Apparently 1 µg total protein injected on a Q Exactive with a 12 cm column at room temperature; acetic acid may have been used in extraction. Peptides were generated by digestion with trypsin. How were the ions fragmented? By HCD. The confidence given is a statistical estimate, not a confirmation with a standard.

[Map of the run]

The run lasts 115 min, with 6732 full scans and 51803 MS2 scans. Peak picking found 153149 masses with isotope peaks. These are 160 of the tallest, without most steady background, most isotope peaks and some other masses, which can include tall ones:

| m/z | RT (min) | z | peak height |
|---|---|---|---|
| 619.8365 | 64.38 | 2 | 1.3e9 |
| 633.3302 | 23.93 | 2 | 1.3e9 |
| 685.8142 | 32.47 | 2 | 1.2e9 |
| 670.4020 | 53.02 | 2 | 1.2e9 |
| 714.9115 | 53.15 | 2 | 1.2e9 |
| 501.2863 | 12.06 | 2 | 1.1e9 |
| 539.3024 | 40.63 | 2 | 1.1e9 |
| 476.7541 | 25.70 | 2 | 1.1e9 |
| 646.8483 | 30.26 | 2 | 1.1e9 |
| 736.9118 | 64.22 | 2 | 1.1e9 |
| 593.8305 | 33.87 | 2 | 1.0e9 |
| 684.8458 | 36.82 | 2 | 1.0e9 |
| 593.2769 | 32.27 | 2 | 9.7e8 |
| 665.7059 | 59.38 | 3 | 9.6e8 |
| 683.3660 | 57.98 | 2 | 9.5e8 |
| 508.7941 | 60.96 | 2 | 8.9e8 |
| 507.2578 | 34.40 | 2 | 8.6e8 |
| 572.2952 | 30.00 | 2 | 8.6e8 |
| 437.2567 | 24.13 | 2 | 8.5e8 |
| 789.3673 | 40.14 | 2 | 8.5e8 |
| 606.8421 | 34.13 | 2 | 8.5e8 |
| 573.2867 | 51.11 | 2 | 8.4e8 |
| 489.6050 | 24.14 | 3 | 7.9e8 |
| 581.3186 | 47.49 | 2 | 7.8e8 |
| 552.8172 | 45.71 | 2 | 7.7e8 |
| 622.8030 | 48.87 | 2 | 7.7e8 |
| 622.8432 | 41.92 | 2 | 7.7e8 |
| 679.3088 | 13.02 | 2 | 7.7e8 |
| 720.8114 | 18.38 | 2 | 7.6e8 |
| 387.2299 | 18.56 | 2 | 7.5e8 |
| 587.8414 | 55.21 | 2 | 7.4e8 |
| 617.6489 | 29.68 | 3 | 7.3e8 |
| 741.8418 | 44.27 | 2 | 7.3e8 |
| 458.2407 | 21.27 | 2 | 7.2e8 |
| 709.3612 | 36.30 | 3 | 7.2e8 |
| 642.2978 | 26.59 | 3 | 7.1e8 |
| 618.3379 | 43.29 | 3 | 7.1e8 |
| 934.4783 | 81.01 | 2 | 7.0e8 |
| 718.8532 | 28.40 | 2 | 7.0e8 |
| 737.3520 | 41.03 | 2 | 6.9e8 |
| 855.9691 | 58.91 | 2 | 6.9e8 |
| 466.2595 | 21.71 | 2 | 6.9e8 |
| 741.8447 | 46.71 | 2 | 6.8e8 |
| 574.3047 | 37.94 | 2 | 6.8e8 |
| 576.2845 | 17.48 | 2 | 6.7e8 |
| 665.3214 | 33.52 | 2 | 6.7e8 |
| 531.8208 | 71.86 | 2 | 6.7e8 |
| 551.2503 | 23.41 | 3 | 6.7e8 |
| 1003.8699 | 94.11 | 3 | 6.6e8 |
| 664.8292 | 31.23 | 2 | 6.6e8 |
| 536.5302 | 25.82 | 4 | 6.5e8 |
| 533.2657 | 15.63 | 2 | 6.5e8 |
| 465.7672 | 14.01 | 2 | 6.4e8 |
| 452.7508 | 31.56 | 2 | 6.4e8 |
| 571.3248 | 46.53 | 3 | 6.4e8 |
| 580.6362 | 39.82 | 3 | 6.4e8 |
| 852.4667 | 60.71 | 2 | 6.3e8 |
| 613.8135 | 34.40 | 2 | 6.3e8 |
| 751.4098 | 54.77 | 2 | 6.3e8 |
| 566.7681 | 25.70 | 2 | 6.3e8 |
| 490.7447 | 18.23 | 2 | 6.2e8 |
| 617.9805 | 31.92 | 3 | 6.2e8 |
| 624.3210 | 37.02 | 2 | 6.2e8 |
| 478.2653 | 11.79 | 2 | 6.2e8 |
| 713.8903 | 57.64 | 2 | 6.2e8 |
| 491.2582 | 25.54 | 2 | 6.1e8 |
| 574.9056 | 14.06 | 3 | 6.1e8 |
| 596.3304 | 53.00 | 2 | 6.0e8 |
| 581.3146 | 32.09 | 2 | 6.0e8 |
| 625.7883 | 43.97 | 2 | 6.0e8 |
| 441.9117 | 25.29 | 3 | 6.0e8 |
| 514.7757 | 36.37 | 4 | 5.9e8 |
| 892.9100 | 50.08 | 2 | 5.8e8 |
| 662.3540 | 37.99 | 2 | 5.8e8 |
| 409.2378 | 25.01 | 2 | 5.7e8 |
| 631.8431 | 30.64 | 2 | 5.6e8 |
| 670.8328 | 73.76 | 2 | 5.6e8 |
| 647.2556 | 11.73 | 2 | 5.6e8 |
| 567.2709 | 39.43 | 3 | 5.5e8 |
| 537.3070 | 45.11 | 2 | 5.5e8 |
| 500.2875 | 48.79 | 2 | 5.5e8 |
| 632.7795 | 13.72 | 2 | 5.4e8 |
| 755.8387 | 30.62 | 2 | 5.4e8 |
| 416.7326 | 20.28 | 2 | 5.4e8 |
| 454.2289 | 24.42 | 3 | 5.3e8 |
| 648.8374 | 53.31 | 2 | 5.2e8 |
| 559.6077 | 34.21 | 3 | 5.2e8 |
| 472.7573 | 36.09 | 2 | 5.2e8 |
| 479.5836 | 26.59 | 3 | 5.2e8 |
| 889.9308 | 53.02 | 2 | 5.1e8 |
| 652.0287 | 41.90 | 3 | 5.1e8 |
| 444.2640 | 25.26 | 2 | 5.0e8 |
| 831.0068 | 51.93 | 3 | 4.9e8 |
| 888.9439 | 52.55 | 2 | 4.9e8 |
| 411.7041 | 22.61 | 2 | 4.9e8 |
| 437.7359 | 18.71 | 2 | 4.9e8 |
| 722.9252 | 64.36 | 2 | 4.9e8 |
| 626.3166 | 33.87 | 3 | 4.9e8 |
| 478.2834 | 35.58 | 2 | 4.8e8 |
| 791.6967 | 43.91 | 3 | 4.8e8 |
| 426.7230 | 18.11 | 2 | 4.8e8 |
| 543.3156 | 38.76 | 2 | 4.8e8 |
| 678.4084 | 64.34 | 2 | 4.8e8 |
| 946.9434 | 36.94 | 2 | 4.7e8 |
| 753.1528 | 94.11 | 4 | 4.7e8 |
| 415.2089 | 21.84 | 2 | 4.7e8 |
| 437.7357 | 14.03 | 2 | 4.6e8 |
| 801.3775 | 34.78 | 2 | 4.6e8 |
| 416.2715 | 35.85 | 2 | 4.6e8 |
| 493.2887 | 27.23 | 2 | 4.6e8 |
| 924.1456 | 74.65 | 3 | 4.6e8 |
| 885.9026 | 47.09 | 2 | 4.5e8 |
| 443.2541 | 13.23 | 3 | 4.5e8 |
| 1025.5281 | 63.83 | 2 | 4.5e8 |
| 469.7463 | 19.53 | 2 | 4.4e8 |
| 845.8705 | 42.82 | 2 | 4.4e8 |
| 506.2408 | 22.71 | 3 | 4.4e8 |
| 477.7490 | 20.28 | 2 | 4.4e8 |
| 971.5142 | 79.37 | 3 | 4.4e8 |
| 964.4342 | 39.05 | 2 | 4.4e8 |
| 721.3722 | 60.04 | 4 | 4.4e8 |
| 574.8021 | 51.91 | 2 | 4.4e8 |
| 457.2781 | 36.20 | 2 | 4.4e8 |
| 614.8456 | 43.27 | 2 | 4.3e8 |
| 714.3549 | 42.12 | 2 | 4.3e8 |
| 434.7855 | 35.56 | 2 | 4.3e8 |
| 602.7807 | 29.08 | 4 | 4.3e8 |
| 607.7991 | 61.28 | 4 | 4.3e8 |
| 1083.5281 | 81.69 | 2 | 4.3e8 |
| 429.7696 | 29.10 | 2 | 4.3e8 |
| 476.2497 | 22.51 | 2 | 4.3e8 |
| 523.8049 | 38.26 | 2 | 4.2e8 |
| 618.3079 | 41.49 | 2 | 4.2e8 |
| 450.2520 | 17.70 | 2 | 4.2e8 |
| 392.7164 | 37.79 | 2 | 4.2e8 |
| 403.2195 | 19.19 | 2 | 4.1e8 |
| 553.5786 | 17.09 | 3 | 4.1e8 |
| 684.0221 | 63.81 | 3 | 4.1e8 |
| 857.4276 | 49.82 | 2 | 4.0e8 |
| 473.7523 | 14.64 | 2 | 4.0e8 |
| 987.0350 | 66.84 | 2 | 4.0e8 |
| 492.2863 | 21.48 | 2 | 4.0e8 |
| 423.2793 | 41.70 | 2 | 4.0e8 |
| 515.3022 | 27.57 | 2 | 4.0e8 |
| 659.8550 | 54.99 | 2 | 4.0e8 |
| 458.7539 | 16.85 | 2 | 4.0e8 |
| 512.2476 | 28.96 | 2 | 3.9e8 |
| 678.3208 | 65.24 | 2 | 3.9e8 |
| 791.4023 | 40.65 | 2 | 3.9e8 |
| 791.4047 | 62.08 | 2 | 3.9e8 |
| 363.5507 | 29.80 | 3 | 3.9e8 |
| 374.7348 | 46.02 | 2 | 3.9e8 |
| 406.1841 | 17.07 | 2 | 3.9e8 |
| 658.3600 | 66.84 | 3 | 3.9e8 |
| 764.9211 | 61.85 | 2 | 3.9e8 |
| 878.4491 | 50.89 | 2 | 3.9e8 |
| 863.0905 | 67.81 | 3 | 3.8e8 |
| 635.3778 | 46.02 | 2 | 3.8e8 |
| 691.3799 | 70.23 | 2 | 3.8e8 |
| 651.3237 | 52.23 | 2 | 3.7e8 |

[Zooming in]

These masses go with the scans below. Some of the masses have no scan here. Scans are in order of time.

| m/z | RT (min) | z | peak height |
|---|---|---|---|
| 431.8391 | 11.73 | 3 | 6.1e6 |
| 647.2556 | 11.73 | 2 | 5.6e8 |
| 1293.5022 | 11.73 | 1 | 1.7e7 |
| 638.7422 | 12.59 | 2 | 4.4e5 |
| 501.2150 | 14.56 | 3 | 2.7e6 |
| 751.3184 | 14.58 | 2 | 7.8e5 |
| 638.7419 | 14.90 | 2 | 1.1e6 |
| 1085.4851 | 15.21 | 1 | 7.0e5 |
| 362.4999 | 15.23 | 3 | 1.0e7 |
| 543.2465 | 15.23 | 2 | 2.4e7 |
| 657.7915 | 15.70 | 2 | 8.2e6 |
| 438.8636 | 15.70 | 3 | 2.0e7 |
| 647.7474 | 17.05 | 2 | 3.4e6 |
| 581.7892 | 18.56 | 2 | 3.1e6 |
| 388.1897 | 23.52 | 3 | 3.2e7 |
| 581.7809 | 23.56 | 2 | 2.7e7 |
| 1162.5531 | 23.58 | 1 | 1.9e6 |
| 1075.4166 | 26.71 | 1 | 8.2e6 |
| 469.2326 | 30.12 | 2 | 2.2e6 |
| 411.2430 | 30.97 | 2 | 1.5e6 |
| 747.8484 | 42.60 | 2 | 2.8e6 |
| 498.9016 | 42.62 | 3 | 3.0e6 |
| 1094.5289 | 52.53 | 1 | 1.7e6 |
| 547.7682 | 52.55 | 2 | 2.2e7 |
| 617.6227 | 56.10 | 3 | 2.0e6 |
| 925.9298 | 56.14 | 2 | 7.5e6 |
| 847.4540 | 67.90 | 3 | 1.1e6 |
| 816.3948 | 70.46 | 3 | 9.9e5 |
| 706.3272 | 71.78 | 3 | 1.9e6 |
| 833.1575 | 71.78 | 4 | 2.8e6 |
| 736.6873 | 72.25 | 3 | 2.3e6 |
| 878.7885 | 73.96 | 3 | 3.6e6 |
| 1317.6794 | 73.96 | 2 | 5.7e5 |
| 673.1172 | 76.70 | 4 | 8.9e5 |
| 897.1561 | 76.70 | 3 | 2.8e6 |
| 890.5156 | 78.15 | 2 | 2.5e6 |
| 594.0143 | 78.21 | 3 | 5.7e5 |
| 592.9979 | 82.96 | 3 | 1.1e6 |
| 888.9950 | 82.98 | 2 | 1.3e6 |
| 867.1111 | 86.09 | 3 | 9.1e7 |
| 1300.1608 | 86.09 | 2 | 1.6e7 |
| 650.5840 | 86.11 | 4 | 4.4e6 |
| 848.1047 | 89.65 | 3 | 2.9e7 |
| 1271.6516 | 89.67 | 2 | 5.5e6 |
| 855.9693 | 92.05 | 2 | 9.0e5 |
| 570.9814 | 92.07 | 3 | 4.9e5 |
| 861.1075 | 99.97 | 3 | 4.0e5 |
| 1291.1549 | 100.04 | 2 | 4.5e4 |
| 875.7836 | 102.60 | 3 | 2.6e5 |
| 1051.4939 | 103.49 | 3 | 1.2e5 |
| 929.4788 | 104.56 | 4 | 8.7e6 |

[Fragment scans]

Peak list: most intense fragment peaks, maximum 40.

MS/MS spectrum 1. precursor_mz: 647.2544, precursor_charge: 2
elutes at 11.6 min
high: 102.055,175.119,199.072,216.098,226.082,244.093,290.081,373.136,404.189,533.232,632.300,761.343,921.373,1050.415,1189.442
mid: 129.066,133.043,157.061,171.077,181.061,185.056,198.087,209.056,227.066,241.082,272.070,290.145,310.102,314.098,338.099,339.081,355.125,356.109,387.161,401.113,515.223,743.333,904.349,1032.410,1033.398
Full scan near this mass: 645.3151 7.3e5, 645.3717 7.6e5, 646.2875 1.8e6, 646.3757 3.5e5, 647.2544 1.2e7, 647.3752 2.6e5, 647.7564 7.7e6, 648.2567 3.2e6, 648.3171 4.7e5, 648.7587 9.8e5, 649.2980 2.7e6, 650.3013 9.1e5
Shortlist:
1. NEEC(cam)EVENDR: almost certain, 99%
Explained peaks:
175.119 → y(1)+
290.145 → y(2)+
404.189 → y(3)+
533.232 → y(4)+
632.300 → y(5)+
761.343 → y(6)+
921.373 → y(7)+
1050.415 → y(8)+
244.093 → b(2)+
373.136 → b(3)+
387.161 → y(3)-NH3+
515.223 → y(4)-H2O+
743.333 → y(6)-H2O+
904.349 → y(7)-NH3+
1032.410 → y(8)-H2O+
1033.398 → y(8)-NH3+
226.082 → b(2)-H2O+
227.066 → b(2)-NH3+
355.125 → b(3)-H2O+
356.109 → b(3)-NH3+
216.098 → a(2)+
272.070 → internal EC(cam)-H2O
290.081 → internal EC(cam)
102.055 → immonium E
133.043 → immonium C(cam)

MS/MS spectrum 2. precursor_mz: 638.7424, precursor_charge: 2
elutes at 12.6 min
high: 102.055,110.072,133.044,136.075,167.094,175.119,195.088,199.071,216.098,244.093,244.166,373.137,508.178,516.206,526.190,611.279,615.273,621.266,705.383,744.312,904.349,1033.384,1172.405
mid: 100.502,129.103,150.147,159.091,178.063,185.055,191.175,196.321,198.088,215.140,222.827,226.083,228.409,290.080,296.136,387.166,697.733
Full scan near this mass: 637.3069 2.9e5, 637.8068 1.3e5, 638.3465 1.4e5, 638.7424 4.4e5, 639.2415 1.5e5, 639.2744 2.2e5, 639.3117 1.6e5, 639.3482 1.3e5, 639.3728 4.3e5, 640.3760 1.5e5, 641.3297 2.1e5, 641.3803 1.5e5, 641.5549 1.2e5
Relative to scan 1, the neutral mass is about 17.02 Da lighter. Recurring here: scan 1's b(2)+, b(3)+ and y(1)+. Moved by the same mass: scan 1's y(3)+ to 387.166, y(4)+ to 516.206, y(5)+ to 615.273, y(6)+ to 744.312, y(7)+ to 904.349.
Shortlist:
1. NEEC(cam)EVEN(-nh3)DR: more likely than not, 75%
Explained peaks:
175.119 → y(1)+
387.166 → y(3)+
516.206 → y(4)+
615.273 → y(5)+
744.312 → y(6)+
904.349 → y(7)+
1033.384 → y(8)+
244.093 → b(2)+
373.137 → b(3)+
226.083 → b(2)-H2O+
216.098 → a(2)+
102.055 → immonium E
133.044 → immonium C(cam)

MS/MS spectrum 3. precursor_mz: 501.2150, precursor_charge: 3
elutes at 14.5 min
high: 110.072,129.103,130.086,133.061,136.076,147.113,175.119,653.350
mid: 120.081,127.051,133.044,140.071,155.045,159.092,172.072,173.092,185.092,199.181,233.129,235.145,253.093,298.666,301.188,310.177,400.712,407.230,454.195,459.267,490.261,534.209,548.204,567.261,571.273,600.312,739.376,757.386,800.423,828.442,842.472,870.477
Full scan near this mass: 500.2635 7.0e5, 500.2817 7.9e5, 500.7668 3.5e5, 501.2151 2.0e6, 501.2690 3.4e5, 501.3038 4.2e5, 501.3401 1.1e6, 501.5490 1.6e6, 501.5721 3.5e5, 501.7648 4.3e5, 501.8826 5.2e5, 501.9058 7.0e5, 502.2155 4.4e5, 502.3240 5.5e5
Shortlist:
1. GNDHWSTHC(cam)PYK: highly likely, 90%
Explained peaks:
147.113 → y(1)+
310.177 → y(2)+
407.230 → y(3)+
567.261 → y(4)+
172.072 → b(2)+
548.204 → b(9)++
129.103 → y(1)-H2O+
130.086 → y(1)-NH3+
155.045 → b(2)-NH3+
110.072 → immonium H
133.044 → immonium C(cam)
136.076 → immonium Y
159.092 → immonium W

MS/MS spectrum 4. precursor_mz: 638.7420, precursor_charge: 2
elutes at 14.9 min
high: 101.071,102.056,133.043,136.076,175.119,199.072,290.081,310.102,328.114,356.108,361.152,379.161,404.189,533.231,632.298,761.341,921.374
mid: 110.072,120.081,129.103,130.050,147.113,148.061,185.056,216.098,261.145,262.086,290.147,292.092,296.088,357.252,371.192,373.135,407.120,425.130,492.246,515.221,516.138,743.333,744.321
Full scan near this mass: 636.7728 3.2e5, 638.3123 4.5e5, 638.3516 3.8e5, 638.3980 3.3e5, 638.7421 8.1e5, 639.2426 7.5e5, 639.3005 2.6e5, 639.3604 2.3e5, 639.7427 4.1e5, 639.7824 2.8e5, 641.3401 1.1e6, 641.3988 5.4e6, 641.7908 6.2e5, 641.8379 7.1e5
Relative to scan 1, the neutral mass is about 17.02 Da lighter. Shared peaks include scan 1's y(1)+, y(2)+, y(3)+, y(4)+, y(5)+, y(6)+ and y(7)+. Moved by the same mass: scan 1's b(3)+ to 356.108.
Shortlist:
1. N(-nh3)EEC(cam)EVENDR: more likely than not, 70%
Explained peaks:
175.119 → y(1)+
290.147 → y(2)+
404.189 → y(3)+
533.231 → y(4)+
632.298 → y(5)+
761.341 → y(6)+
921.374 → y(7)+
356.108 → b(3)+
516.138 → b(4)+
515.221 → y(4)-H2O+
743.333 → y(6)-H2O+
744.321 → y(6)-NH3+
199.072 → a(2)+
328.114 → a(3)+
262.086 → internal EC(cam)-CO
290.081 → internal EC(cam)
102.056 → immonium E
133.043 → immonium C(cam)

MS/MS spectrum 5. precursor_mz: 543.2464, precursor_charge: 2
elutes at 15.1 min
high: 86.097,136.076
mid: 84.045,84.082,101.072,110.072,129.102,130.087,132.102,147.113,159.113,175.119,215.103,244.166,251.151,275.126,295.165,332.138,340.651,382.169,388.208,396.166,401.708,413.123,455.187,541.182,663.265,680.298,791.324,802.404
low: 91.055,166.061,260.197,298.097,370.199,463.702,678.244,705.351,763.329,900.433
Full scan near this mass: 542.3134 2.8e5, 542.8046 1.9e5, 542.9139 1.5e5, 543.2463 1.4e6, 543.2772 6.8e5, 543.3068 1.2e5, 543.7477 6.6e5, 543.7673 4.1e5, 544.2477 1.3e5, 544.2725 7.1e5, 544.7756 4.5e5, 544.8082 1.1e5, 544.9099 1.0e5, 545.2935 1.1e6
Shortlist:
1. IHHC(cam)DQYL: almost certain, 99%
Explained peaks:
132.102 → y(1)+
295.165 → y(2)+
251.151 → b(2)+
388.208 → b(3)+
663.265 → b(5)+
332.138 → b(5)++
791.324 → b(6)+
396.166 → b(6)++
370.199 → b(3)-H2O+
763.329 → a(6)+
275.126 → internal HH
298.097 → internal HC(cam)
413.123 → internal HC(cam)D
541.182 → internal HC(cam)DQ
84.045 → immonium Q-NH3
86.097 → immonium L/I
101.072 → immonium Q
110.072 → immonium H
136.076 → immonium Y

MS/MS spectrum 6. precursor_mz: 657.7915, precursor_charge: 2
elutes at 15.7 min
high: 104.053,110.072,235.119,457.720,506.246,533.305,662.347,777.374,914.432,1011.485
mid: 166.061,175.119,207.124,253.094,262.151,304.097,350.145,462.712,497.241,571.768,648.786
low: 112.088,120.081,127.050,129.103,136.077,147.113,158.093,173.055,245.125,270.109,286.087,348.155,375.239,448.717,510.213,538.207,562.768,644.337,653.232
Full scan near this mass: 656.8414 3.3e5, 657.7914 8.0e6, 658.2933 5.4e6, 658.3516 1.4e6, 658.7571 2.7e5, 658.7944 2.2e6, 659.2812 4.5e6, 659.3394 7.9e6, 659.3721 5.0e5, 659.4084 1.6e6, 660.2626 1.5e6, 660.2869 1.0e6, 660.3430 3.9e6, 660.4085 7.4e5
Shortlist:
1. GDMPHDEGTLSR: almost certain, 99%
Explained peaks:
175.119 → y(1)+
262.151 → y(2)+
375.239 → y(3)+
533.305 → y(5)+
662.347 → y(6)+
777.374 → y(7)+
914.432 → y(8)+
457.720 → y(8)++
1011.485 → y(9)+
506.246 → y(9)++
571.768 → y(10)++
173.055 → b(2)+
304.097 → b(3)+
538.207 → b(5)+
653.232 → b(6)+
158.093 → y(1)-NH3+
245.125 → y(2)-NH3+
644.337 → y(6)-H2O+
448.717 → y(8)-H2O++
497.241 → y(9)-H2O++
286.087 → b(3)-H2O+
510.213 → a(5)+
648.786 → precursor-H2O++
207.124 → internal PH-CO
235.119 → internal PH
253.094 → internal HD
350.145 → internal PHD
104.053 → immonium M
110.072 → immonium H
112.088 → immonium R-NH3

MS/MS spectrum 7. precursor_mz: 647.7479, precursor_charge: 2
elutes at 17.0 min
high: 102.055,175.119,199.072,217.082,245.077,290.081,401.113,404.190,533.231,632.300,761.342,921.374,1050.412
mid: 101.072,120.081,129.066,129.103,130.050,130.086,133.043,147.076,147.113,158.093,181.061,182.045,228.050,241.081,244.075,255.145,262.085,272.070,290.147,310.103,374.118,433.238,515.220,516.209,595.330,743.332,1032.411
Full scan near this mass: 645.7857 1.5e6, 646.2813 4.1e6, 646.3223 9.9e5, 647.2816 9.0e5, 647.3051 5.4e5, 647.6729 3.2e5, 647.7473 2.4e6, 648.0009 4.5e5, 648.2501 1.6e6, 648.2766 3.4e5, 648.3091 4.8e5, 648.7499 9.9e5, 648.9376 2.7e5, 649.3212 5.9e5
Compared with scan 1, the neutral mass is about 0.99 Da heavier. Recurring here: scan 1's y(1)+, y(2)+, y(3)+, y(4)+, y(5)+, y(6)+, y(7)+ and y(8)+. Shifted by that mass: scan 1's b(2)+ to 245.077, b(3)+ to 374.118.
Shortlist:
1. N(deam)EEC(cam)EVENDR: highly likely, 95%
Explained peaks:
175.119 → y(1)+
290.147 → y(2)+
404.190 → y(3)+
533.231 → y(4)+
632.300 → y(5)+
761.342 → y(6)+
921.374 → y(7)+
1050.412 → y(8)+
245.077 → b(2)+
374.118 → b(3)+
158.093 → y(1)-NH3+
515.220 → y(4)-H2O+
516.209 → y(4)-NH3+
743.332 → y(6)-H2O+
1032.411 → y(8)-H2O+
228.050 → b(2)-NH3+
217.082 → a(2)+
262.085 → internal EC(cam)-CO
272.070 → internal EC(cam)-H2O
290.081 → internal EC(cam)
102.055 → immonium E
133.043 → immonium C(cam)

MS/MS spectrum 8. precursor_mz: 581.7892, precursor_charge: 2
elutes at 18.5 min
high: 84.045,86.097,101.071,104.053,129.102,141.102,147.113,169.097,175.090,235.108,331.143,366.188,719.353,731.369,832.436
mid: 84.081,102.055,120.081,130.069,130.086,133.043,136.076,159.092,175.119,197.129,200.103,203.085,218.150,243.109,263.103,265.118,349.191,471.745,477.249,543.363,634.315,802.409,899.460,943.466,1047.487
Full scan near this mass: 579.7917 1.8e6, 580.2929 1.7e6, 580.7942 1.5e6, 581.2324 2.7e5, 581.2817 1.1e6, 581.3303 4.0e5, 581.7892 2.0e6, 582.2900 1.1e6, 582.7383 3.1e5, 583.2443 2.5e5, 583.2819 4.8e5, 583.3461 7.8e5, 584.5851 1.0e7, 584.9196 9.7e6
Shortlist:
1. MAQLNQQMAK: almost certain, 99%
Explained peaks:
147.113 → y(1)+
218.150 → y(2)+
349.191 → y(3)+
477.249 → y(4)+
719.353 → y(6)+
832.436 → y(7)+
203.085 → b(2)+
331.143 → b(3)+
129.102 → y(1)-H2O+
130.086 → y(1)-NH3+
943.466 → y(8)-NH3+
175.090 → a(2)+
84.045 → immonium Q-NH3
84.081 → immonium K-NH3
86.097 → immonium L/I
101.071 → immonium Q
104.053 → immonium M

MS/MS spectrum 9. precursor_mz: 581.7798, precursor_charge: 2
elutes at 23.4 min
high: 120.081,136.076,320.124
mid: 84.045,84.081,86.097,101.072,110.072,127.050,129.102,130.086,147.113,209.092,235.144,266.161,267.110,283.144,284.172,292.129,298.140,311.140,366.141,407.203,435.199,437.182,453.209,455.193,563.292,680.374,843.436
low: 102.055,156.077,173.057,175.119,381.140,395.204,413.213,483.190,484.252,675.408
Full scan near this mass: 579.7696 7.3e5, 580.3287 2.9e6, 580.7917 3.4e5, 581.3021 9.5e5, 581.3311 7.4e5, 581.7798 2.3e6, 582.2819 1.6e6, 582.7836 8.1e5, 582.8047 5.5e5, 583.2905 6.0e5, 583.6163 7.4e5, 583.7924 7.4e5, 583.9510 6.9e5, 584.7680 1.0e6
Shortlist:
1. GDFYVPAEHK: almost certain, 99%
Explained peaks:
147.113 → y(1)+
284.172 → y(2)+
413.213 → y(3)+
484.252 → y(4)+
680.374 → y(6)+
843.436 → y(7)+
173.057 → b(2)+
320.124 → b(3)+
483.190 → b(4)+
129.102 → y(1)-H2O+
130.086 → y(1)-NH3+
266.161 → y(2)-H2O+
395.204 → y(3)-H2O+
563.292 → y(5)-H2O+
292.129 → a(3)+
455.193 → a(4)+
267.110 → internal EH
283.144 → internal FY-CO
298.140 → internal PAE
311.140 → internal FY
435.199 → internal PAEH
84.045 → immonium E-H2O
84.081 → immonium K-NH3
102.055 → immonium E
110.072 → immonium H
120.081 → immonium F
136.076 → immonium Y

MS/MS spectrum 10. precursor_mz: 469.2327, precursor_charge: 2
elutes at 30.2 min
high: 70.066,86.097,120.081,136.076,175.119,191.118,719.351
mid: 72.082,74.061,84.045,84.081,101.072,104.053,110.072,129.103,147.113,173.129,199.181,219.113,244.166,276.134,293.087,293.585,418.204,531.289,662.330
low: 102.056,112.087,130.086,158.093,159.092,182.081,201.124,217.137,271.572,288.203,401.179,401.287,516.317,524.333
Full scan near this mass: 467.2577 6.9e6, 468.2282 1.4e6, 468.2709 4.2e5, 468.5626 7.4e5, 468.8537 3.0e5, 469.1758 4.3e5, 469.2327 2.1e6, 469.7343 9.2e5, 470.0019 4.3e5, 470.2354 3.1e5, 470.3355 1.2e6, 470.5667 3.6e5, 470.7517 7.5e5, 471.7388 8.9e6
Shortlist:
1. AFGMIQDR: almost certain, 99%
Explained peaks:
175.119 → y(1)+
418.204 → y(3)+
531.289 → y(4)+
662.330 → y(5)+
719.351 → y(6)+
219.113 → b(2)+
276.134 → b(3)+
158.093 → y(1)-NH3+
401.179 → y(3)-NH3+
191.118 → a(2)+
84.045 → immonium Q-NH3
86.097 → immonium L/I
101.072 → immonium Q
104.053 → immonium M
112.087 → immonium R-NH3
120.081 → immonium F

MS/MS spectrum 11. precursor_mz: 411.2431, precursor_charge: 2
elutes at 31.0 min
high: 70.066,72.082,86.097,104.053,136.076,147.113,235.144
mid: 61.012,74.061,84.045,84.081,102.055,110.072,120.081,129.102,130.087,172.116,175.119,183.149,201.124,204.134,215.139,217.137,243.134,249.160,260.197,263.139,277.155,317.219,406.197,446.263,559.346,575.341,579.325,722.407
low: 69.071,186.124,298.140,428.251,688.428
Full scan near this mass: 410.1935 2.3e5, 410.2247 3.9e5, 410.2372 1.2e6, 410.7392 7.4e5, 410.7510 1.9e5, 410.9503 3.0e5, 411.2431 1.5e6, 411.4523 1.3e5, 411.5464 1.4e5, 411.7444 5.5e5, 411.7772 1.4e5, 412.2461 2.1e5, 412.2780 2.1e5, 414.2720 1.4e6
Shortlist:
1. VYLEIGK: almost certain, 99%
Explained peaks:
147.113 → y(1)+
204.134 → y(2)+
317.219 → y(3)+
446.263 → y(4)+
559.346 → y(5)+
722.407 → y(6)+
263.139 → b(2)+
129.102 → y(1)-H2O+
130.087 → y(1)-NH3+
186.124 → y(2)-H2O+
428.251 → y(4)-H2O+
235.144 → a(2)+
215.139 → internal LE-CO
243.134 → internal LE
249.160 → internal YL-CO
277.155 → internal YL
406.197 → internal YLE
72.082 → immonium V
84.045 → immonium E-H2O
84.081 → immonium K-NH3
86.097 → immonium L/I
102.055 → immonium E
136.076 → immonium Y

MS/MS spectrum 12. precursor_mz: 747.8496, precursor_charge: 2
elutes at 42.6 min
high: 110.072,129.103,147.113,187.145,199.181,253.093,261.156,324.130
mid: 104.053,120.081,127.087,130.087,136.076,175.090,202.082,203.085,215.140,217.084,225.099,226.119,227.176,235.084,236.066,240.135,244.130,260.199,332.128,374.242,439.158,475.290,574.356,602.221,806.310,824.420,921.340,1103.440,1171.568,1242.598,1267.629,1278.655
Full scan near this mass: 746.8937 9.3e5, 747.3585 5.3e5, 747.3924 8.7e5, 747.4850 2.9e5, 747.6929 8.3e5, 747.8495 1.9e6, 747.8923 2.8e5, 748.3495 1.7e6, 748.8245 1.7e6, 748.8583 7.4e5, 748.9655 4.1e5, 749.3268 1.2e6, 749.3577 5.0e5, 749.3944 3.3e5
Shortlist:
1. DHADYGFDVTLNK: almost certain, 99%
Explained peaks:
147.113 → y(1)+
261.156 → y(2)+
374.242 → y(3)+
475.290 → y(4)+
574.356 → y(5)+
1171.568 → y(10)+
1242.598 → y(11)+
253.093 → b(2)+
324.130 → b(3)+
439.158 → b(4)+
602.221 → b(5)+
806.310 → b(7)+
921.340 → b(8)+
129.103 → y(1)-H2O+
130.087 → y(1)-NH3+
244.130 → y(2)-NH3+
235.084 → b(2)-H2O+
1103.440 → b(10)-H2O+
225.099 → a(2)+
187.145 → internal TL-CO
215.140 → internal TL
110.072 → immonium H
120.081 → immonium F
136.076 → immonium Y

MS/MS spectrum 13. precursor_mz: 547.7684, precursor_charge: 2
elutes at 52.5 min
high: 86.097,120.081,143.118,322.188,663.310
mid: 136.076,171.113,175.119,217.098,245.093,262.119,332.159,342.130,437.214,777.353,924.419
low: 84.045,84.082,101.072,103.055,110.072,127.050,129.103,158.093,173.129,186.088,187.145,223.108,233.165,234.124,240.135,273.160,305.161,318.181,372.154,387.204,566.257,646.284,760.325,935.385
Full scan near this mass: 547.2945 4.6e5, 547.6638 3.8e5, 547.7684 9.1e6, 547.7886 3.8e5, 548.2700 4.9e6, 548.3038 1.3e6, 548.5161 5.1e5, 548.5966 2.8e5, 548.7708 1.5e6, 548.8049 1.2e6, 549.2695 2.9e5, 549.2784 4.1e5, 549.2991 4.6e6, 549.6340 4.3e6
Shortlist:
1. GLFNPEDFR: almost certain, 99%
Explained peaks:
175.119 → y(1)+
322.188 → y(2)+
437.214 → y(3)+
566.257 → y(4)+
663.310 → y(5)+
332.159 → y(5)++
777.353 → y(6)+
924.419 → y(7)+
171.113 → b(2)+
318.181 → b(3)+
158.093 → y(1)-NH3+
305.161 → y(2)-NH3+
646.284 → y(5)-NH3+
760.325 → y(6)-NH3+
143.118 → a(2)+
234.124 → internal FN-CO
262.119 → internal FN
342.130 → internal PED
84.045 → immonium E-H2O
86.097 → immonium L/I
120.081 → immonium F

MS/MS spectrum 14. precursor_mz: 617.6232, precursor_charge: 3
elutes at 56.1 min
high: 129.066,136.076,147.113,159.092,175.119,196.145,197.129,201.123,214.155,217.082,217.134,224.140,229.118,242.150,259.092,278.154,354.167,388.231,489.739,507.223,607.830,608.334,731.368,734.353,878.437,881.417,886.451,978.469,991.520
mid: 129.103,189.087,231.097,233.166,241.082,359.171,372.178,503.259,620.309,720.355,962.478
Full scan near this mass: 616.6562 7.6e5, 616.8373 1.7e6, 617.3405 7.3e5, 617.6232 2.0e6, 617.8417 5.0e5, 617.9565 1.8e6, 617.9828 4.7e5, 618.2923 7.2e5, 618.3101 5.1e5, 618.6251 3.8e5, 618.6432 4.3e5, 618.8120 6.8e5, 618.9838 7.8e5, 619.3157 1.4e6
Shortlist:
1. EEIVEEGSPFNLNDMK: almost certain, 99%
Explained peaks:
147.113 → y(1)+
278.154 → y(2)+
507.223 → y(4)+
620.309 → y(5)+
734.353 → y(6)+
881.417 → y(7)+
978.469 → y(8)+
489.739 → y(8)++
259.092 → b(2)+
372.178 → b(3)+
129.103 → y(1)-H2O+
241.082 → b(2)-H2O+
354.167 → b(3)-H2O+
231.097 → a(2)+
359.171 → internal PFN

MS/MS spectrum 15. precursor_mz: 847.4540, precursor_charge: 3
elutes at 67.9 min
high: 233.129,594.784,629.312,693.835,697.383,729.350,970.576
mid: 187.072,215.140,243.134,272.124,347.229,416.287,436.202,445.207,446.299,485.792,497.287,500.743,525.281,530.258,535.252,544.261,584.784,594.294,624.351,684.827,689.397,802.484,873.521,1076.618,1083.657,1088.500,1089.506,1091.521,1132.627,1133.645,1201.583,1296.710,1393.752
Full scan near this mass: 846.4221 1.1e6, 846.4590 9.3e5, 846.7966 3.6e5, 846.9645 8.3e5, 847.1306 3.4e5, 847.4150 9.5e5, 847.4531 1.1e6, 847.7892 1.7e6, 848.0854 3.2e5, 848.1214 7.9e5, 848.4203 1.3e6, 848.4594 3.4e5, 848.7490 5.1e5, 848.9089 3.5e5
Shortlist:
1. TPHWNHLNSVAEALPALGWVTVK: almost certain, 99%
Explained peaks:
347.229 → y(3)+
446.299 → y(4)+
689.397 → y(6)+
802.484 → y(7)+
873.521 → y(8)+
970.576 → y(9)+
485.792 → y(9)++
1083.657 → y(10)+
500.743 → b(8)++
544.261 → b(9)++
629.312 → b(11)++
693.835 → b(12)++
729.350 → b(13)++
215.140 → y(4)-NH3++
535.252 → b(9)-H2O++
584.784 → b(10)-H2O++
684.827 → b(12)-H2O++
272.124 → internal AEA
525.281 → internal PALGW
624.351 → internal PALGWV

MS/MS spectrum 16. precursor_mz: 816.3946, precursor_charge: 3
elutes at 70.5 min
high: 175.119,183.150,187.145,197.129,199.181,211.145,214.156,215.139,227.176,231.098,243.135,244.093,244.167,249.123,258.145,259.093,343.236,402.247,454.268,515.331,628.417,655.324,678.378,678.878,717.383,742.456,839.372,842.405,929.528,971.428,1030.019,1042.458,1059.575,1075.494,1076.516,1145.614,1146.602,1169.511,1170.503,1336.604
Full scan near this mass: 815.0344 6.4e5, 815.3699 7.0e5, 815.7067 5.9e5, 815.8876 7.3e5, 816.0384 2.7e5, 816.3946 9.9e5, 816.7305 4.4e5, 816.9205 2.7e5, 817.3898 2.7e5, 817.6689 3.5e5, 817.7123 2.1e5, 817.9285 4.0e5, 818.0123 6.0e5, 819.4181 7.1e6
Shortlist:
1. EEMSEEDQKLEEDLNLLVQR: highly likely, 90%
Explained peaks:
175.119 → y(1)+
402.247 → y(3)+
515.331 → y(4)+
628.417 → y(5)+
742.456 → y(6)+
259.093 → b(2)+
231.098 → a(2)+

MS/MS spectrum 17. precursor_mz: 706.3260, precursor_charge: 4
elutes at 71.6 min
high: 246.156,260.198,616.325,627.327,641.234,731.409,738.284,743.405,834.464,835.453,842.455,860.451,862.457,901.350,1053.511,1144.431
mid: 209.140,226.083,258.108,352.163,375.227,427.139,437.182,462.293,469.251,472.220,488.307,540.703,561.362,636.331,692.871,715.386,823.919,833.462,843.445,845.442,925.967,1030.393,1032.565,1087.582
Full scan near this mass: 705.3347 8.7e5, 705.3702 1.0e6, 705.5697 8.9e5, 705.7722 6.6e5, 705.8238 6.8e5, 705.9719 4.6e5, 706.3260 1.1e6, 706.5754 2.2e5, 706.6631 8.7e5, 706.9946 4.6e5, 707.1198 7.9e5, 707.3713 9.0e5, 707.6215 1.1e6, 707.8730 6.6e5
Shortlist: none found

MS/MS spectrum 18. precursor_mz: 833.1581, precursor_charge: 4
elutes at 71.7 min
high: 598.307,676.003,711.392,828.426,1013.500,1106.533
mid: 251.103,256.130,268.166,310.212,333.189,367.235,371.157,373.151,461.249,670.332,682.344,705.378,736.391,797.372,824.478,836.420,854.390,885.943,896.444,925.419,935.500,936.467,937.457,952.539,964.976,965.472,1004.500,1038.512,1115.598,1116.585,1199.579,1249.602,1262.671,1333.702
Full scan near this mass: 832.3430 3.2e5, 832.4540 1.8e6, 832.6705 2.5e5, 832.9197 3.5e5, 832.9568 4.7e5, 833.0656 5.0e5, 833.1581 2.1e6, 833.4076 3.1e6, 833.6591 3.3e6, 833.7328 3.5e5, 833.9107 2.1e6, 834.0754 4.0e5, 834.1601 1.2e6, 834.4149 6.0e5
Shortlist:
1. VDYSTGPIVWGEPGTN(deam)GQHAFYQLIHQGTR: almost certain, 98%
Explained peaks:
333.189 → y(3)+
461.249 → y(4)+
598.307 → y(5)+
711.392 → y(6)+
824.478 → y(7)+
952.539 → y(8)+
1115.598 → y(9)+
1262.671 → y(10)+
1333.702 → y(11)+
828.426 → y(14)++
885.943 → y(15)++
936.467 → y(16)++
964.976 → y(17)++
1013.500 → y(18)++
676.003 → y(18)+++
1106.533 → y(20)++
1199.579 → y(21)++
935.500 → y(8)-NH3+
1004.500 → y(18)-H2O++
251.103 → internal YS
256.130 → internal TGP
268.166 → internal GPI
310.212 → internal PIV
367.235 → internal GPIV
371.157 → internal PGTN(deam)
373.151 → internal WGE
965.472 → y(17)++ isotope

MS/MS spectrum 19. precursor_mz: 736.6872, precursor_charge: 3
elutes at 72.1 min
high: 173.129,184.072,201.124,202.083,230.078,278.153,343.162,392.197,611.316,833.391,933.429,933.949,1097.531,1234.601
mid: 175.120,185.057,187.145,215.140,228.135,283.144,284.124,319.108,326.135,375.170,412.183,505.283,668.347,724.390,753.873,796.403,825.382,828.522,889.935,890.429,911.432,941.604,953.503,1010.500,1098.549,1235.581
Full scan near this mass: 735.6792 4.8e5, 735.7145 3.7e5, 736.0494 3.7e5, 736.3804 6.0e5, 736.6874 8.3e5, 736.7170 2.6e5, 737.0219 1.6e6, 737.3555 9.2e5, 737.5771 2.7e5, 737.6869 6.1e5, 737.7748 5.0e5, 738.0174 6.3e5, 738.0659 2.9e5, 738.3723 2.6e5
Shortlist:
1. NDLSIC(cam)GTLHSVDQYLNMK: almost certain, 99%
Explained peaks:
278.153 → y(2)+
392.197 → y(3)+
505.283 → y(4)+
668.347 → y(5)+
796.403 → y(6)+
911.432 → y(7)+
1010.500 → y(8)+
1097.531 → y(9)+
1234.601 → y(10)+
833.391 → y(14)++
889.935 → y(15)++
230.078 → b(2)+
343.162 → b(3)+
375.170 → y(3)-NH3+
326.135 → b(3)-NH3+
412.183 → b(4)-H2O+
202.083 → a(2)+
173.129 → internal LS-CO
187.145 → internal TL-CO
201.124 → internal LS
215.140 → internal TL
228.135 → internal LN
319.108 → internal C(cam)GT
890.429 → y(15)++ isotope

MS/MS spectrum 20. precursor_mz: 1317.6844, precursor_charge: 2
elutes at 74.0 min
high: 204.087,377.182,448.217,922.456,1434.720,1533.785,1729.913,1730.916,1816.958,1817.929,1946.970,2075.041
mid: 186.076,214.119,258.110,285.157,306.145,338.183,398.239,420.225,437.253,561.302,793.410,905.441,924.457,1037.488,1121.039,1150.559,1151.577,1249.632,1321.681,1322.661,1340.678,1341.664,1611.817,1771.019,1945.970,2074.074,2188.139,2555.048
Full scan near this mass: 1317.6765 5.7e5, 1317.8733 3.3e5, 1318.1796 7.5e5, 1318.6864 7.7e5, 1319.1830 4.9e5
Shortlist:
1. AAAYALQESPVVNAVLDENEIVYR: highly likely, 90%
Explained peaks:
338.183 → y(2)+
437.253 → y(3)+
793.410 → y(6)+
922.456 → y(7)+
1037.488 → y(8)+
1150.559 → y(9)+
1249.632 → y(10)+
1434.720 → y(12)+
1533.785 → y(13)+
1729.913 → y(15)+
1816.958 → y(16)+
1945.970 → y(17)+
2074.074 → y(18)+
214.119 → b(3)+
377.182 → b(4)+
448.217 → b(5)+
561.302 → b(6)+
905.441 → b(9)+
420.225 → y(3)-NH3+
258.110 → internal QE
285.157 → internal VNA
306.145 → internal AAY
398.239 → internal NAVL
1730.916 → y(15)+ isotope

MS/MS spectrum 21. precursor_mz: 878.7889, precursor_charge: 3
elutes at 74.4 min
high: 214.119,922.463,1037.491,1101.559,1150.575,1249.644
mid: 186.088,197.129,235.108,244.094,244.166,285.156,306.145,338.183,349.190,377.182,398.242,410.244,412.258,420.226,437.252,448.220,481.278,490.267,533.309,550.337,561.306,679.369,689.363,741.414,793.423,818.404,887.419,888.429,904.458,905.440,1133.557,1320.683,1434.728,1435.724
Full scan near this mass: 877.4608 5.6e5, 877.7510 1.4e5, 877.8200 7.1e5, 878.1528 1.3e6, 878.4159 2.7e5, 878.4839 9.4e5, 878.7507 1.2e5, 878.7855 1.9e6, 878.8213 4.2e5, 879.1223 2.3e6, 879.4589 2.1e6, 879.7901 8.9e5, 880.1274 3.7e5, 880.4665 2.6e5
Same neutral mass as scan 20, in a different charge state and at about the same time. The peaks in common include scan 20's y(2)+, y(3)+, y(6)+, y(7)+, y(8)+, y(9)+, y(10)+ and y(12)+.
Shortlist:
1. AAAYALQESPVVNAVLDENEIVYR: almost certain, 99%
Explained peaks:
338.183 → y(2)+
437.252 → y(3)+
550.337 → y(4)+
793.423 → y(6)+
922.463 → y(7)+
1037.491 → y(8)+
1150.575 → y(9)+
1249.644 → y(10)+
1320.683 → y(11)+
1434.728 → y(12)+
214.119 → b(3)+
377.182 → b(4)+
448.220 → b(5)+
561.306 → b(6)+
689.363 → b(7)+
818.404 → b(8)+
905.440 → b(9)+
1101.559 → b(11)+
420.226 → y(3)-NH3+
533.309 → y(4)-NH3+
904.458 → y(7)-H2O+
1133.557 → y(9)-NH3+
349.190 → a(4)+
186.088 → internal NA
197.129 → internal PV
235.108 → internal AY
244.094 → internal EN
285.156 → internal VNA
306.145 → internal AAY
398.242 → internal NAVL
410.244 → internal PVVN
481.278 → internal PVVNA
1435.724 → y(12)+ isotope

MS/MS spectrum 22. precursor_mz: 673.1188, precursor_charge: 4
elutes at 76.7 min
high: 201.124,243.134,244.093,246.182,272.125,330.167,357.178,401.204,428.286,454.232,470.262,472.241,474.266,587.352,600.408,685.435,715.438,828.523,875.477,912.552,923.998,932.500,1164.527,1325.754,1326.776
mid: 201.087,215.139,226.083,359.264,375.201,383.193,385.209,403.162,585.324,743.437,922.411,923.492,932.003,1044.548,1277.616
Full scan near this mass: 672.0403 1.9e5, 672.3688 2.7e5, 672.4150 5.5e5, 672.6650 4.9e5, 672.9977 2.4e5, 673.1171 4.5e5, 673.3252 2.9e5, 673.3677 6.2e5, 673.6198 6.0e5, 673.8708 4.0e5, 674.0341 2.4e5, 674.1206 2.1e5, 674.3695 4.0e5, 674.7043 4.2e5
Shortlist:
1. SLEAAILENTANHPSAELLDQLIVK: almost certain, 99%
Explained peaks:
246.182 → y(2)+
359.264 → y(3)+
600.408 → y(5)+
715.438 → y(6)+
828.523 → y(7)+
1325.754 → y(12)+
932.003 → y(17)++
201.124 → b(2)+
330.167 → b(3)+
401.204 → b(4)+
472.241 → b(5)+
585.324 → b(6)+
1044.548 → y(19)-NH3++
383.193 → b(4)-H2O+
454.232 → b(5)-H2O+
923.492 → b(9)-H2O+
201.087 → internal EA
215.139 → internal LE-CO
226.083 → internal EN-H2O
243.134 → internal LE
244.093 → internal EN
272.125 → internal EAA
357.178 → internal LEN
385.209 → internal LEAA
470.262 → internal ILEN
932.500 → y(17)++ isotope

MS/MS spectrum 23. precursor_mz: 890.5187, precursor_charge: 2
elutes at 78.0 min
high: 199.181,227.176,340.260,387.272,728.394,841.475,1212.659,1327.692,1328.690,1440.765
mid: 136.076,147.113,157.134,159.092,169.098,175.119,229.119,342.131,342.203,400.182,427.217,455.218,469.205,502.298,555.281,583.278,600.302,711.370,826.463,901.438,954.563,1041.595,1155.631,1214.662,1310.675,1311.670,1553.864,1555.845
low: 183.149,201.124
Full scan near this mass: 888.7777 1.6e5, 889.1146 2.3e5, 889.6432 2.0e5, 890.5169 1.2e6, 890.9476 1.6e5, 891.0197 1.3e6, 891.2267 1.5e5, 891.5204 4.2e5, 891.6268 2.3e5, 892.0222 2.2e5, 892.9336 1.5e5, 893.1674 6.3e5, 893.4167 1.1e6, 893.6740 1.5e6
Shortlist:
1. LLILDGNSLLPEDLVR: almost certain, 99%
Explained peaks:
175.119 → y(1)+
387.272 → y(3)+
502.298 → y(4)+
728.394 → y(6)+
841.475 → y(7)+
954.563 → y(8)+
1041.595 → y(9)+
1155.631 → y(10)+
1212.659 → y(11)+
1327.692 → y(12)+
1440.765 → y(13)+
1553.864 → y(14)+
227.176 → b(2)+
340.260 → b(3)+
826.463 → b(8)+
711.370 → y(6)-NH3+
199.181 → a(2)+
201.124 → internal SL
229.119 → internal LD
342.131 → internal PED
342.203 → internal ILD
400.182 → internal LDGN
1328.690 → y(12)+ isotope

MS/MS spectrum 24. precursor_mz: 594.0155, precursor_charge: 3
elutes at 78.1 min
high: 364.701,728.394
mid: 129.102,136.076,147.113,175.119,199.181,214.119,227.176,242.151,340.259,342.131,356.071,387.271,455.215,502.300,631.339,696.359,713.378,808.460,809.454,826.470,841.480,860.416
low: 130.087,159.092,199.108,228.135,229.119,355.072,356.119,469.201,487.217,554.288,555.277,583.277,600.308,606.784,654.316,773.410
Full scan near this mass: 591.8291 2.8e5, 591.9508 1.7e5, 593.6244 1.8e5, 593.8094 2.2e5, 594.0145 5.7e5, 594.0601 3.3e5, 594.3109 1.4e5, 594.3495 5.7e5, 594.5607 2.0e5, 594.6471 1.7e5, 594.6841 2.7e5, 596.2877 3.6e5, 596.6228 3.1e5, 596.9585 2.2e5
Same neutral mass as scan 23, at another charge and at about the same time. The peaks in common include scan 23's b(2)+, b(3)+, b(8)+, y(1)+, y(3)+, y(4)+, y(6)+ and y(7)+.
Shortlist:
1. LLILDGNSLLPEDLVR: almost certain, 99%
Explained peaks:
175.119 → y(1)+
387.271 → y(3)+
502.300 → y(4)+
631.339 → y(5)+
728.394 → y(6)+
364.701 → y(6)++
841.480 → y(7)+
227.176 → b(2)+
340.259 → b(3)+
826.470 → b(8)+
808.460 → b(8)-H2O+
199.181 → a(2)+
229.119 → internal LD
342.131 → internal PED
455.215 → internal LPED

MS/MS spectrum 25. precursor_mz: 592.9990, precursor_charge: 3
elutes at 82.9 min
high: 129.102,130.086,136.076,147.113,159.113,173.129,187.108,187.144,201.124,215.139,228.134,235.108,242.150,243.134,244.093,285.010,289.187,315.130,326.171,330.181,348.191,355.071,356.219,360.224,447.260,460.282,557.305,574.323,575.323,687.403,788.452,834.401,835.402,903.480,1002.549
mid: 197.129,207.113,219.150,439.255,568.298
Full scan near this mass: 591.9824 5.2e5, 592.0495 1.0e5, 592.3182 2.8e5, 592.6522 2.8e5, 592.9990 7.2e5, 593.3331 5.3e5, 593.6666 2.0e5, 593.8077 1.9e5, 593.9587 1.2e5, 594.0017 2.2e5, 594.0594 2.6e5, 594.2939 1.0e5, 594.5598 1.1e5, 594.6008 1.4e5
Shortlist:
1. LSFVQLSVDTLNEAIK: almost certain, 99%
Explained peaks:
147.113 → y(1)+
460.282 → y(4)+
574.323 → y(5)+
687.403 → y(6)+
788.452 → y(7)+
903.480 → y(8)+
1002.549 → y(9)+
201.124 → b(2)+
348.191 → b(3)+
447.260 → b(4)+
575.323 → b(5)+
129.102 → y(1)-H2O+
130.086 → y(1)-NH3+
330.181 → b(3)-H2O+
557.305 → b(5)-H2O+
173.129 → a(2)+
159.113 → internal SV-CO
187.108 → internal SV
187.144 → internal TL-CO
197.129 → internal TL-H2O
207.113 → internal SF-CO
215.139 → internal TL
228.134 → internal VQ
235.108 → internal SF
242.150 → internal QL
244.093 → internal NE
315.130 → internal NEA
Further peaks fit a co-eluting peptide: LEILETLQDEMVAAAK, 3+, precursor 591.98. Ions: b(2)+ 243.134, y(3)+ 289.187, b(3)+ 356.219, y(4)+ 360.224, y(8)+ 834.401

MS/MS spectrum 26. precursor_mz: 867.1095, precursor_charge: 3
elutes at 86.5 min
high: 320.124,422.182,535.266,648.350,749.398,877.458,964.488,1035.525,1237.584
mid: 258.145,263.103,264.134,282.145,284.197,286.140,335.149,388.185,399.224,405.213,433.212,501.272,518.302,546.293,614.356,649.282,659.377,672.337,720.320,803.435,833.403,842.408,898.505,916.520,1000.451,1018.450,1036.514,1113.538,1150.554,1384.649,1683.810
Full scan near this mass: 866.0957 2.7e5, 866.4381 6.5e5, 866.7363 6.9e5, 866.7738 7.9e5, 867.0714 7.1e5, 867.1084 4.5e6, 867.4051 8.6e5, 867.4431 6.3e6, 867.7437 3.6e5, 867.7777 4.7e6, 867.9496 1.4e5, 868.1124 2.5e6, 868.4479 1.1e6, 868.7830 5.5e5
Shortlist:
1. FDGLLLSGLPTTFSDASQTLISC(cam)R: almost certain, 99%
Explained peaks:
335.149 → y(2)+
422.182 → y(3)+
535.266 → y(4)+
648.350 → y(5)+
749.398 → y(6)+
877.458 → y(7)+
964.488 → y(8)+
1035.525 → y(9)+
1150.554 → y(10)+
1237.584 → y(11)+
1384.649 → y(12)+
1683.810 → y(15)+
842.408 → y(15)++
263.103 → b(2)+
320.124 → b(3)+
433.212 → b(4)+
546.293 → b(5)+
659.377 → b(6)+
803.435 → b(8)+
916.520 → b(9)+
833.403 → y(15)-H2O++
898.505 → b(9)-H2O+
405.213 → a(4)+
258.145 → internal LSG
284.197 → internal GLL
286.140 → internal DGL
388.185 → internal ASQT
399.224 → internal DGLL
649.282 → internal PTTFSD

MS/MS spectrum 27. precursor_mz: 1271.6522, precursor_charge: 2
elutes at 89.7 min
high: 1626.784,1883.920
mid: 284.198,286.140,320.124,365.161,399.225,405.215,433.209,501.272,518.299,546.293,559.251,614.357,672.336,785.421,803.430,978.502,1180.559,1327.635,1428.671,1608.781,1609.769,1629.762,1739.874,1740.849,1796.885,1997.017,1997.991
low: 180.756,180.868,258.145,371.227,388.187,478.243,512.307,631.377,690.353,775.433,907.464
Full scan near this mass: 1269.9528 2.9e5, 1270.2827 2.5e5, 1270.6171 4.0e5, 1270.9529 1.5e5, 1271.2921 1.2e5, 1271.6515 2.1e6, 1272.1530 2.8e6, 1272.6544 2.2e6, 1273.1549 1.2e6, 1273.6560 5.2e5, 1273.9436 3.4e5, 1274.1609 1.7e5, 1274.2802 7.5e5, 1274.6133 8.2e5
Compared with scan 26, this peptide measures about 57.02 Da lighter. The peaks in common include scan 26's b(3)+, b(4)+, b(5)+ and b(8)+. Shifted by that mass: scan 26's y(3)+ to 365.161, y(4)+ to 478.243, y(8)+ to 907.464, y(9)+ to 978.502, y(11)+ to 1180.559.
Shortlist:
1. FDGLLLSGLPTTFSDASQTLISCR: almost certain, 99%
Explained peaks:
365.161 → y(3)+
478.243 → y(4)+
907.464 → y(8)+
978.502 → y(9)+
1180.559 → y(11)+
1327.635 → y(12)+
1428.671 → y(13)+
1626.784 → y(15)+
1739.874 → y(16)+
1796.885 → y(17)+
1883.920 → y(18)+
1997.017 → y(19)+
320.124 → b(3)+
433.209 → b(4)+
546.293 → b(5)+
803.430 → b(8)+
1608.781 → y(15)-H2O+
1609.769 → y(15)-NH3+
785.421 → b(8)-H2O+
405.215 → a(4)+
518.299 → a(5)+
775.433 → a(8)+
258.145 → internal LSG
284.198 → internal GLL
286.140 → internal DGL
371.227 → internal LLSG
399.225 → internal DGLL

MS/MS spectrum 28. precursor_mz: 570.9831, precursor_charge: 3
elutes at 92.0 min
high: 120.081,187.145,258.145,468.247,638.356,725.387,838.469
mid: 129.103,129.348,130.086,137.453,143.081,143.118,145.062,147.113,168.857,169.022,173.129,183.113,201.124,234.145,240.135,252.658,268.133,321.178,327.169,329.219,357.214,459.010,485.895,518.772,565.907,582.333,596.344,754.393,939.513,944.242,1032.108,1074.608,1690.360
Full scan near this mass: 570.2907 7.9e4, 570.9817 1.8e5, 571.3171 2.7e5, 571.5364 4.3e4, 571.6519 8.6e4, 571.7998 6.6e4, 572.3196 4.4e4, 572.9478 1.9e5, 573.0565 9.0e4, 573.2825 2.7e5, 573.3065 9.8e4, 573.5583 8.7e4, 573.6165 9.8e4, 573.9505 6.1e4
Shortlist:
1. SGLVGSIASTISGLFSSK: almost certain, 99%
Explained peaks:
147.113 → y(1)+
234.145 → y(2)+
321.178 → y(3)+
468.247 → y(4)+
638.356 → y(6)+
725.387 → y(7)+
838.469 → y(8)+
939.513 → y(9)+
145.062 → b(2)+
258.145 → b(3)+
357.214 → b(4)+
129.103 → y(1)-H2O+
130.086 → y(1)-NH3+
240.135 → b(3)-H2O+
596.344 → b(7)-H2O+
329.219 → a(4)+
173.129 → internal SI-CO
183.113 → internal SI-H2O
201.124 → internal SI
120.081 → immonium F

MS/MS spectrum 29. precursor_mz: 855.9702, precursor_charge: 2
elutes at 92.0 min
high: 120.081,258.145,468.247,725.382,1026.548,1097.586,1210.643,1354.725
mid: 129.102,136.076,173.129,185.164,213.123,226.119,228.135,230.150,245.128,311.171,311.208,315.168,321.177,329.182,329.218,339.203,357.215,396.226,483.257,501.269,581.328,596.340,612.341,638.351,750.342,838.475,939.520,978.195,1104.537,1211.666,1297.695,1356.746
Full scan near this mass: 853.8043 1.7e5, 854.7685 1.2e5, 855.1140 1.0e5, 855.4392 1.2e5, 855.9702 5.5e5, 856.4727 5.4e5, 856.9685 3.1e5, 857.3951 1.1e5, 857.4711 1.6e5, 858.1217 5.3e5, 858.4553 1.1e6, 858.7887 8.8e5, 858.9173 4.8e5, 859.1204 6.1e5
Same neutral mass as scan 28, at another charge and at about the same time. Shared peaks include scan 28's b(3)+, b(4)+, y(3)+, y(4)+, y(6)+, y(7)+, y(8)+ and y(9)+.
Shortlist:
1. SGLVGSIASTISGLFSSK: almost certain, 99%
Explained peaks:
321.177 → y(3)+
468.247 → y(4)+
581.328 → y(5)+
638.351 → y(6)+
725.382 → y(7)+
838.475 → y(8)+
939.520 → y(9)+
1026.548 → y(10)+
1097.586 → y(11)+
1297.695 → y(13)+
1354.725 → y(14)+
258.145 → b(3)+
357.215 → b(4)+
501.269 → b(6)+
129.102 → y(1)-H2O+
339.203 → b(4)-H2O+
396.226 → b(5)-H2O+
483.257 → b(6)-H2O+
596.340 → b(7)-H2O+
230.150 → a(3)+
329.218 → a(4)+
329.182 → internal GSIA
120.081 → immonium F

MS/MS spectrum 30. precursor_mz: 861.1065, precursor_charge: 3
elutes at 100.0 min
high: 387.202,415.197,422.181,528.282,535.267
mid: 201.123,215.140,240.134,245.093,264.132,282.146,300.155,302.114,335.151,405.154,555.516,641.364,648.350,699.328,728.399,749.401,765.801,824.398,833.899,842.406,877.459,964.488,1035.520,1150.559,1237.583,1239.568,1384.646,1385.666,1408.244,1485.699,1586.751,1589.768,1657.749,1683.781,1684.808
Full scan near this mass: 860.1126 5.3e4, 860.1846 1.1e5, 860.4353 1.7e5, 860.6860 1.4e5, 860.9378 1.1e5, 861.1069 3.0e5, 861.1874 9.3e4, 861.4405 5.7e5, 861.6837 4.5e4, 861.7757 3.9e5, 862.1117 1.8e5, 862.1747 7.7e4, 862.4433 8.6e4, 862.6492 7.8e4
Against scan 26, this peptide measures about 18.01 Da lighter. Shared peaks include scan 26's y(7)+, y(8)+, y(9)+, y(10)+, y(11)+, y(12)+, y(15)+ and y(15)++. Moved by the same mass: that scan's b(2)+ to 245.093, b(3)+ to 302.114, b(4)+ to 415.197, b(5)+ to 528.282, b(6)+ to 641.364.
Shortlist:
1. FD(-h2o)GLLLSGLPTTFSDASQTLISC(cam)R: highly likely, 85%
Explained peaks:
335.151 → y(2)+
422.181 → y(3)+
535.267 → y(4)+
648.350 → y(5)+
749.401 → y(6)+
877.459 → y(7)+
964.488 → y(8)+
1035.520 → y(9)+
1150.559 → y(10)+
1237.583 → y(11)+
1384.646 → y(12)+
1485.699 → y(13)+
1586.751 → y(14)+
1683.781 → y(15)+
842.406 → y(15)++
245.093 → b(2)+
302.114 → b(3)+
415.197 → b(4)+
528.282 → b(5)+
641.364 → b(6)+
728.399 → b(7)+
405.154 → y(3)-NH3+
833.899 → y(15)-NH3++
387.202 → a(4)+
201.123 → internal LS
215.140 → internal TL
282.146 → internal PTT-H2O
300.155 → internal PTT

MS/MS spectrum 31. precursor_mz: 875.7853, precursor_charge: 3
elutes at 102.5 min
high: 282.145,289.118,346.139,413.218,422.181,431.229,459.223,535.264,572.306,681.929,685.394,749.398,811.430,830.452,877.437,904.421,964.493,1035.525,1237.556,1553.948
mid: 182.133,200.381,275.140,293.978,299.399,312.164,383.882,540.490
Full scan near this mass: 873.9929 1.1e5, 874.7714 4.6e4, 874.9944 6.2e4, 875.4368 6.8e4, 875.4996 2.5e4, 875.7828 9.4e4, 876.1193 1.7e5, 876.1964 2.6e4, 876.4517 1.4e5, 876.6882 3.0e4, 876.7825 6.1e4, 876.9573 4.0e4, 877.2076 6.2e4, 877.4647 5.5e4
Shortlist:
1. (+26)-FDGLLLSGLPTTFSDASQTLISC(cam)R: about even, 40%
Explained peaks:
422.181 → y(3)+
535.264 → y(4)+
749.398 → y(6)+
964.493 → y(8)+
1035.525 → y(9)+
289.118 → b(2)+
346.139 → b(3)+
459.223 → b(4)+
572.306 → b(5)+
685.394 → b(6)+
811.430 → b(8)-H2O+
431.229 → a(4)+

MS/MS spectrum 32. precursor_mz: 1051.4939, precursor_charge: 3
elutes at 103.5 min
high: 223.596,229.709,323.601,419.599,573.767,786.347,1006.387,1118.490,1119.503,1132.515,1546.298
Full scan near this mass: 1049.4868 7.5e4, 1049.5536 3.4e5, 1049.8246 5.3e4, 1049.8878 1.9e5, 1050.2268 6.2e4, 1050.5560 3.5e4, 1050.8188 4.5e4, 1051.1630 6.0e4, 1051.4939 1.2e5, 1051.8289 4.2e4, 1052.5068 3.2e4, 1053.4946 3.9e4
Shortlist:
1. FIDGGMISNNPVLDLMSDIGFYNTTC(cam)QK as its M+2 isotope: about even, 55%
Explained peaks:
1118.490 → y(9)+
1119.503 → y(9)+ isotope

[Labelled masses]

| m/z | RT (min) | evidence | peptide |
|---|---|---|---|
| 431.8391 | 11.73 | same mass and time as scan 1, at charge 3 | NEEC(cam)EVENDR |
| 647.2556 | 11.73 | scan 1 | NEEC(cam)EVENDR |
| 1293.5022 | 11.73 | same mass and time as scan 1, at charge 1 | NEEC(cam)EVENDR |
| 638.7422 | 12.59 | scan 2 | NEEC(cam)EVEN(-nh3)DR (uncertain) |
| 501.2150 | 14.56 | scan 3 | GNDHWSTHC(cam)PYK |
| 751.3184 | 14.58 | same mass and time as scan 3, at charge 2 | GNDHWSTHC(cam)PYK |
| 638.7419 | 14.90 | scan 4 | N(-nh3)EEC(cam)EVENDR (uncertain) |
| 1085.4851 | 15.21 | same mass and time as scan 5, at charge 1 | IHHC(cam)DQYL |
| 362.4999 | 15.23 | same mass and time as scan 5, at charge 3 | IHHC(cam)DQYL |
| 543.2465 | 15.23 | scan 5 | IHHC(cam)DQYL |
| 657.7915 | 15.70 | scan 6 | GDMPHDEGTLSR |
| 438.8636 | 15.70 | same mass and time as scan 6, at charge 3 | GDMPHDEGTLSR |
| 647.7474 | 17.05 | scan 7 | N(deam)EEC(cam)EVENDR |
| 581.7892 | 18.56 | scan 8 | MAQLNQQMAK |
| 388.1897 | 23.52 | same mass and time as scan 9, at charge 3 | GDFYVPAEHK |
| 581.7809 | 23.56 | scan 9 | GDFYVPAEHK |
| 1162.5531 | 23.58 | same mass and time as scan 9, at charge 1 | GDFYVPAEHK |
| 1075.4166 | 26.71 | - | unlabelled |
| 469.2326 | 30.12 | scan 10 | AFGMIQDR |
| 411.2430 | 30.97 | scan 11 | VYLEIGK |
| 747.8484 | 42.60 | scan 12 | DHADYGFDVTLNK |
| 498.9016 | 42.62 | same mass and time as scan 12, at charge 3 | DHADYGFDVTLNK |
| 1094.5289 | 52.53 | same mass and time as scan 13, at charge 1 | GLFNPEDFR |
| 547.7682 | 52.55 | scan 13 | GLFNPEDFR |
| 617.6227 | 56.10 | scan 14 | EEIVEEGSPFNLNDMK |
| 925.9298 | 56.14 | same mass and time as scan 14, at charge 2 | EEIVEEGSPFNLNDMK |
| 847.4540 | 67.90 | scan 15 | TPHWNHLNSVAEALPALGWVTVK |
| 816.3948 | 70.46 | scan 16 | EEMSEEDQKLEEDLNLLVQR |
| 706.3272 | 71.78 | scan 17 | unlabelled |
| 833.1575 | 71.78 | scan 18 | VDYSTGPIVWGEPGTN(deam)GQHAFYQLIHQGTR |
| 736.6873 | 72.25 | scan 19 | NDLSIC(cam)GTLHSVDQYLNMK |
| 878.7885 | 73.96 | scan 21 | AAAYALQESPVVNAVLDENEIVYR |
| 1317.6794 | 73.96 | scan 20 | AAAYALQESPVVNAVLDENEIVYR |
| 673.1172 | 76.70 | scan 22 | SLEAAILENTANHPSAELLDQLIVK |
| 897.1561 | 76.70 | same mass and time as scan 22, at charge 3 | SLEAAILENTANHPSAELLDQLIVK |
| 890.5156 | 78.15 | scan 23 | LLILDGNSLLPEDLVR |
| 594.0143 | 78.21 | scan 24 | LLILDGNSLLPEDLVR |
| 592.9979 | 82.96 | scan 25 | LSFVQLSVDTLNEAIK |
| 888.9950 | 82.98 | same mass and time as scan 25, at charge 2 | LSFVQLSVDTLNEAIK |
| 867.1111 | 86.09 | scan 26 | FDGLLLSGLPTTFSDASQTLISC(cam)R |
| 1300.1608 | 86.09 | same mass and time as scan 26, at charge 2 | FDGLLLSGLPTTFSDASQTLISC(cam)R |
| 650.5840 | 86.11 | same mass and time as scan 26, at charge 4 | FDGLLLSGLPTTFSDASQTLISC(cam)R |
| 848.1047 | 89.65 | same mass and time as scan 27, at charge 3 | FDGLLLSGLPTTFSDASQTLISCR |
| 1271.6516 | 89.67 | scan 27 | FDGLLLSGLPTTFSDASQTLISCR |
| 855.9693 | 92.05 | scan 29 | SGLVGSIASTISGLFSSK |
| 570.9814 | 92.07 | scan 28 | SGLVGSIASTISGLFSSK |
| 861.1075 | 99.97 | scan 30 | FD(-h2o)GLLLSGLPTTFSDASQTLISC(cam)R |
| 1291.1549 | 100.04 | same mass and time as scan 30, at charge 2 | FD(-h2o)GLLLSGLPTTFSDASQTLISC(cam)R |
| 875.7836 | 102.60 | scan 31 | (+26)-FDGLLLSGLPTTFSDASQTLISC(cam)R (only a guess) |
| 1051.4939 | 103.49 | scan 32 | FIDGGMISNNPVLDLMSDIGFYNTTC(cam)QK as its M+2 isotope (uncertain) |
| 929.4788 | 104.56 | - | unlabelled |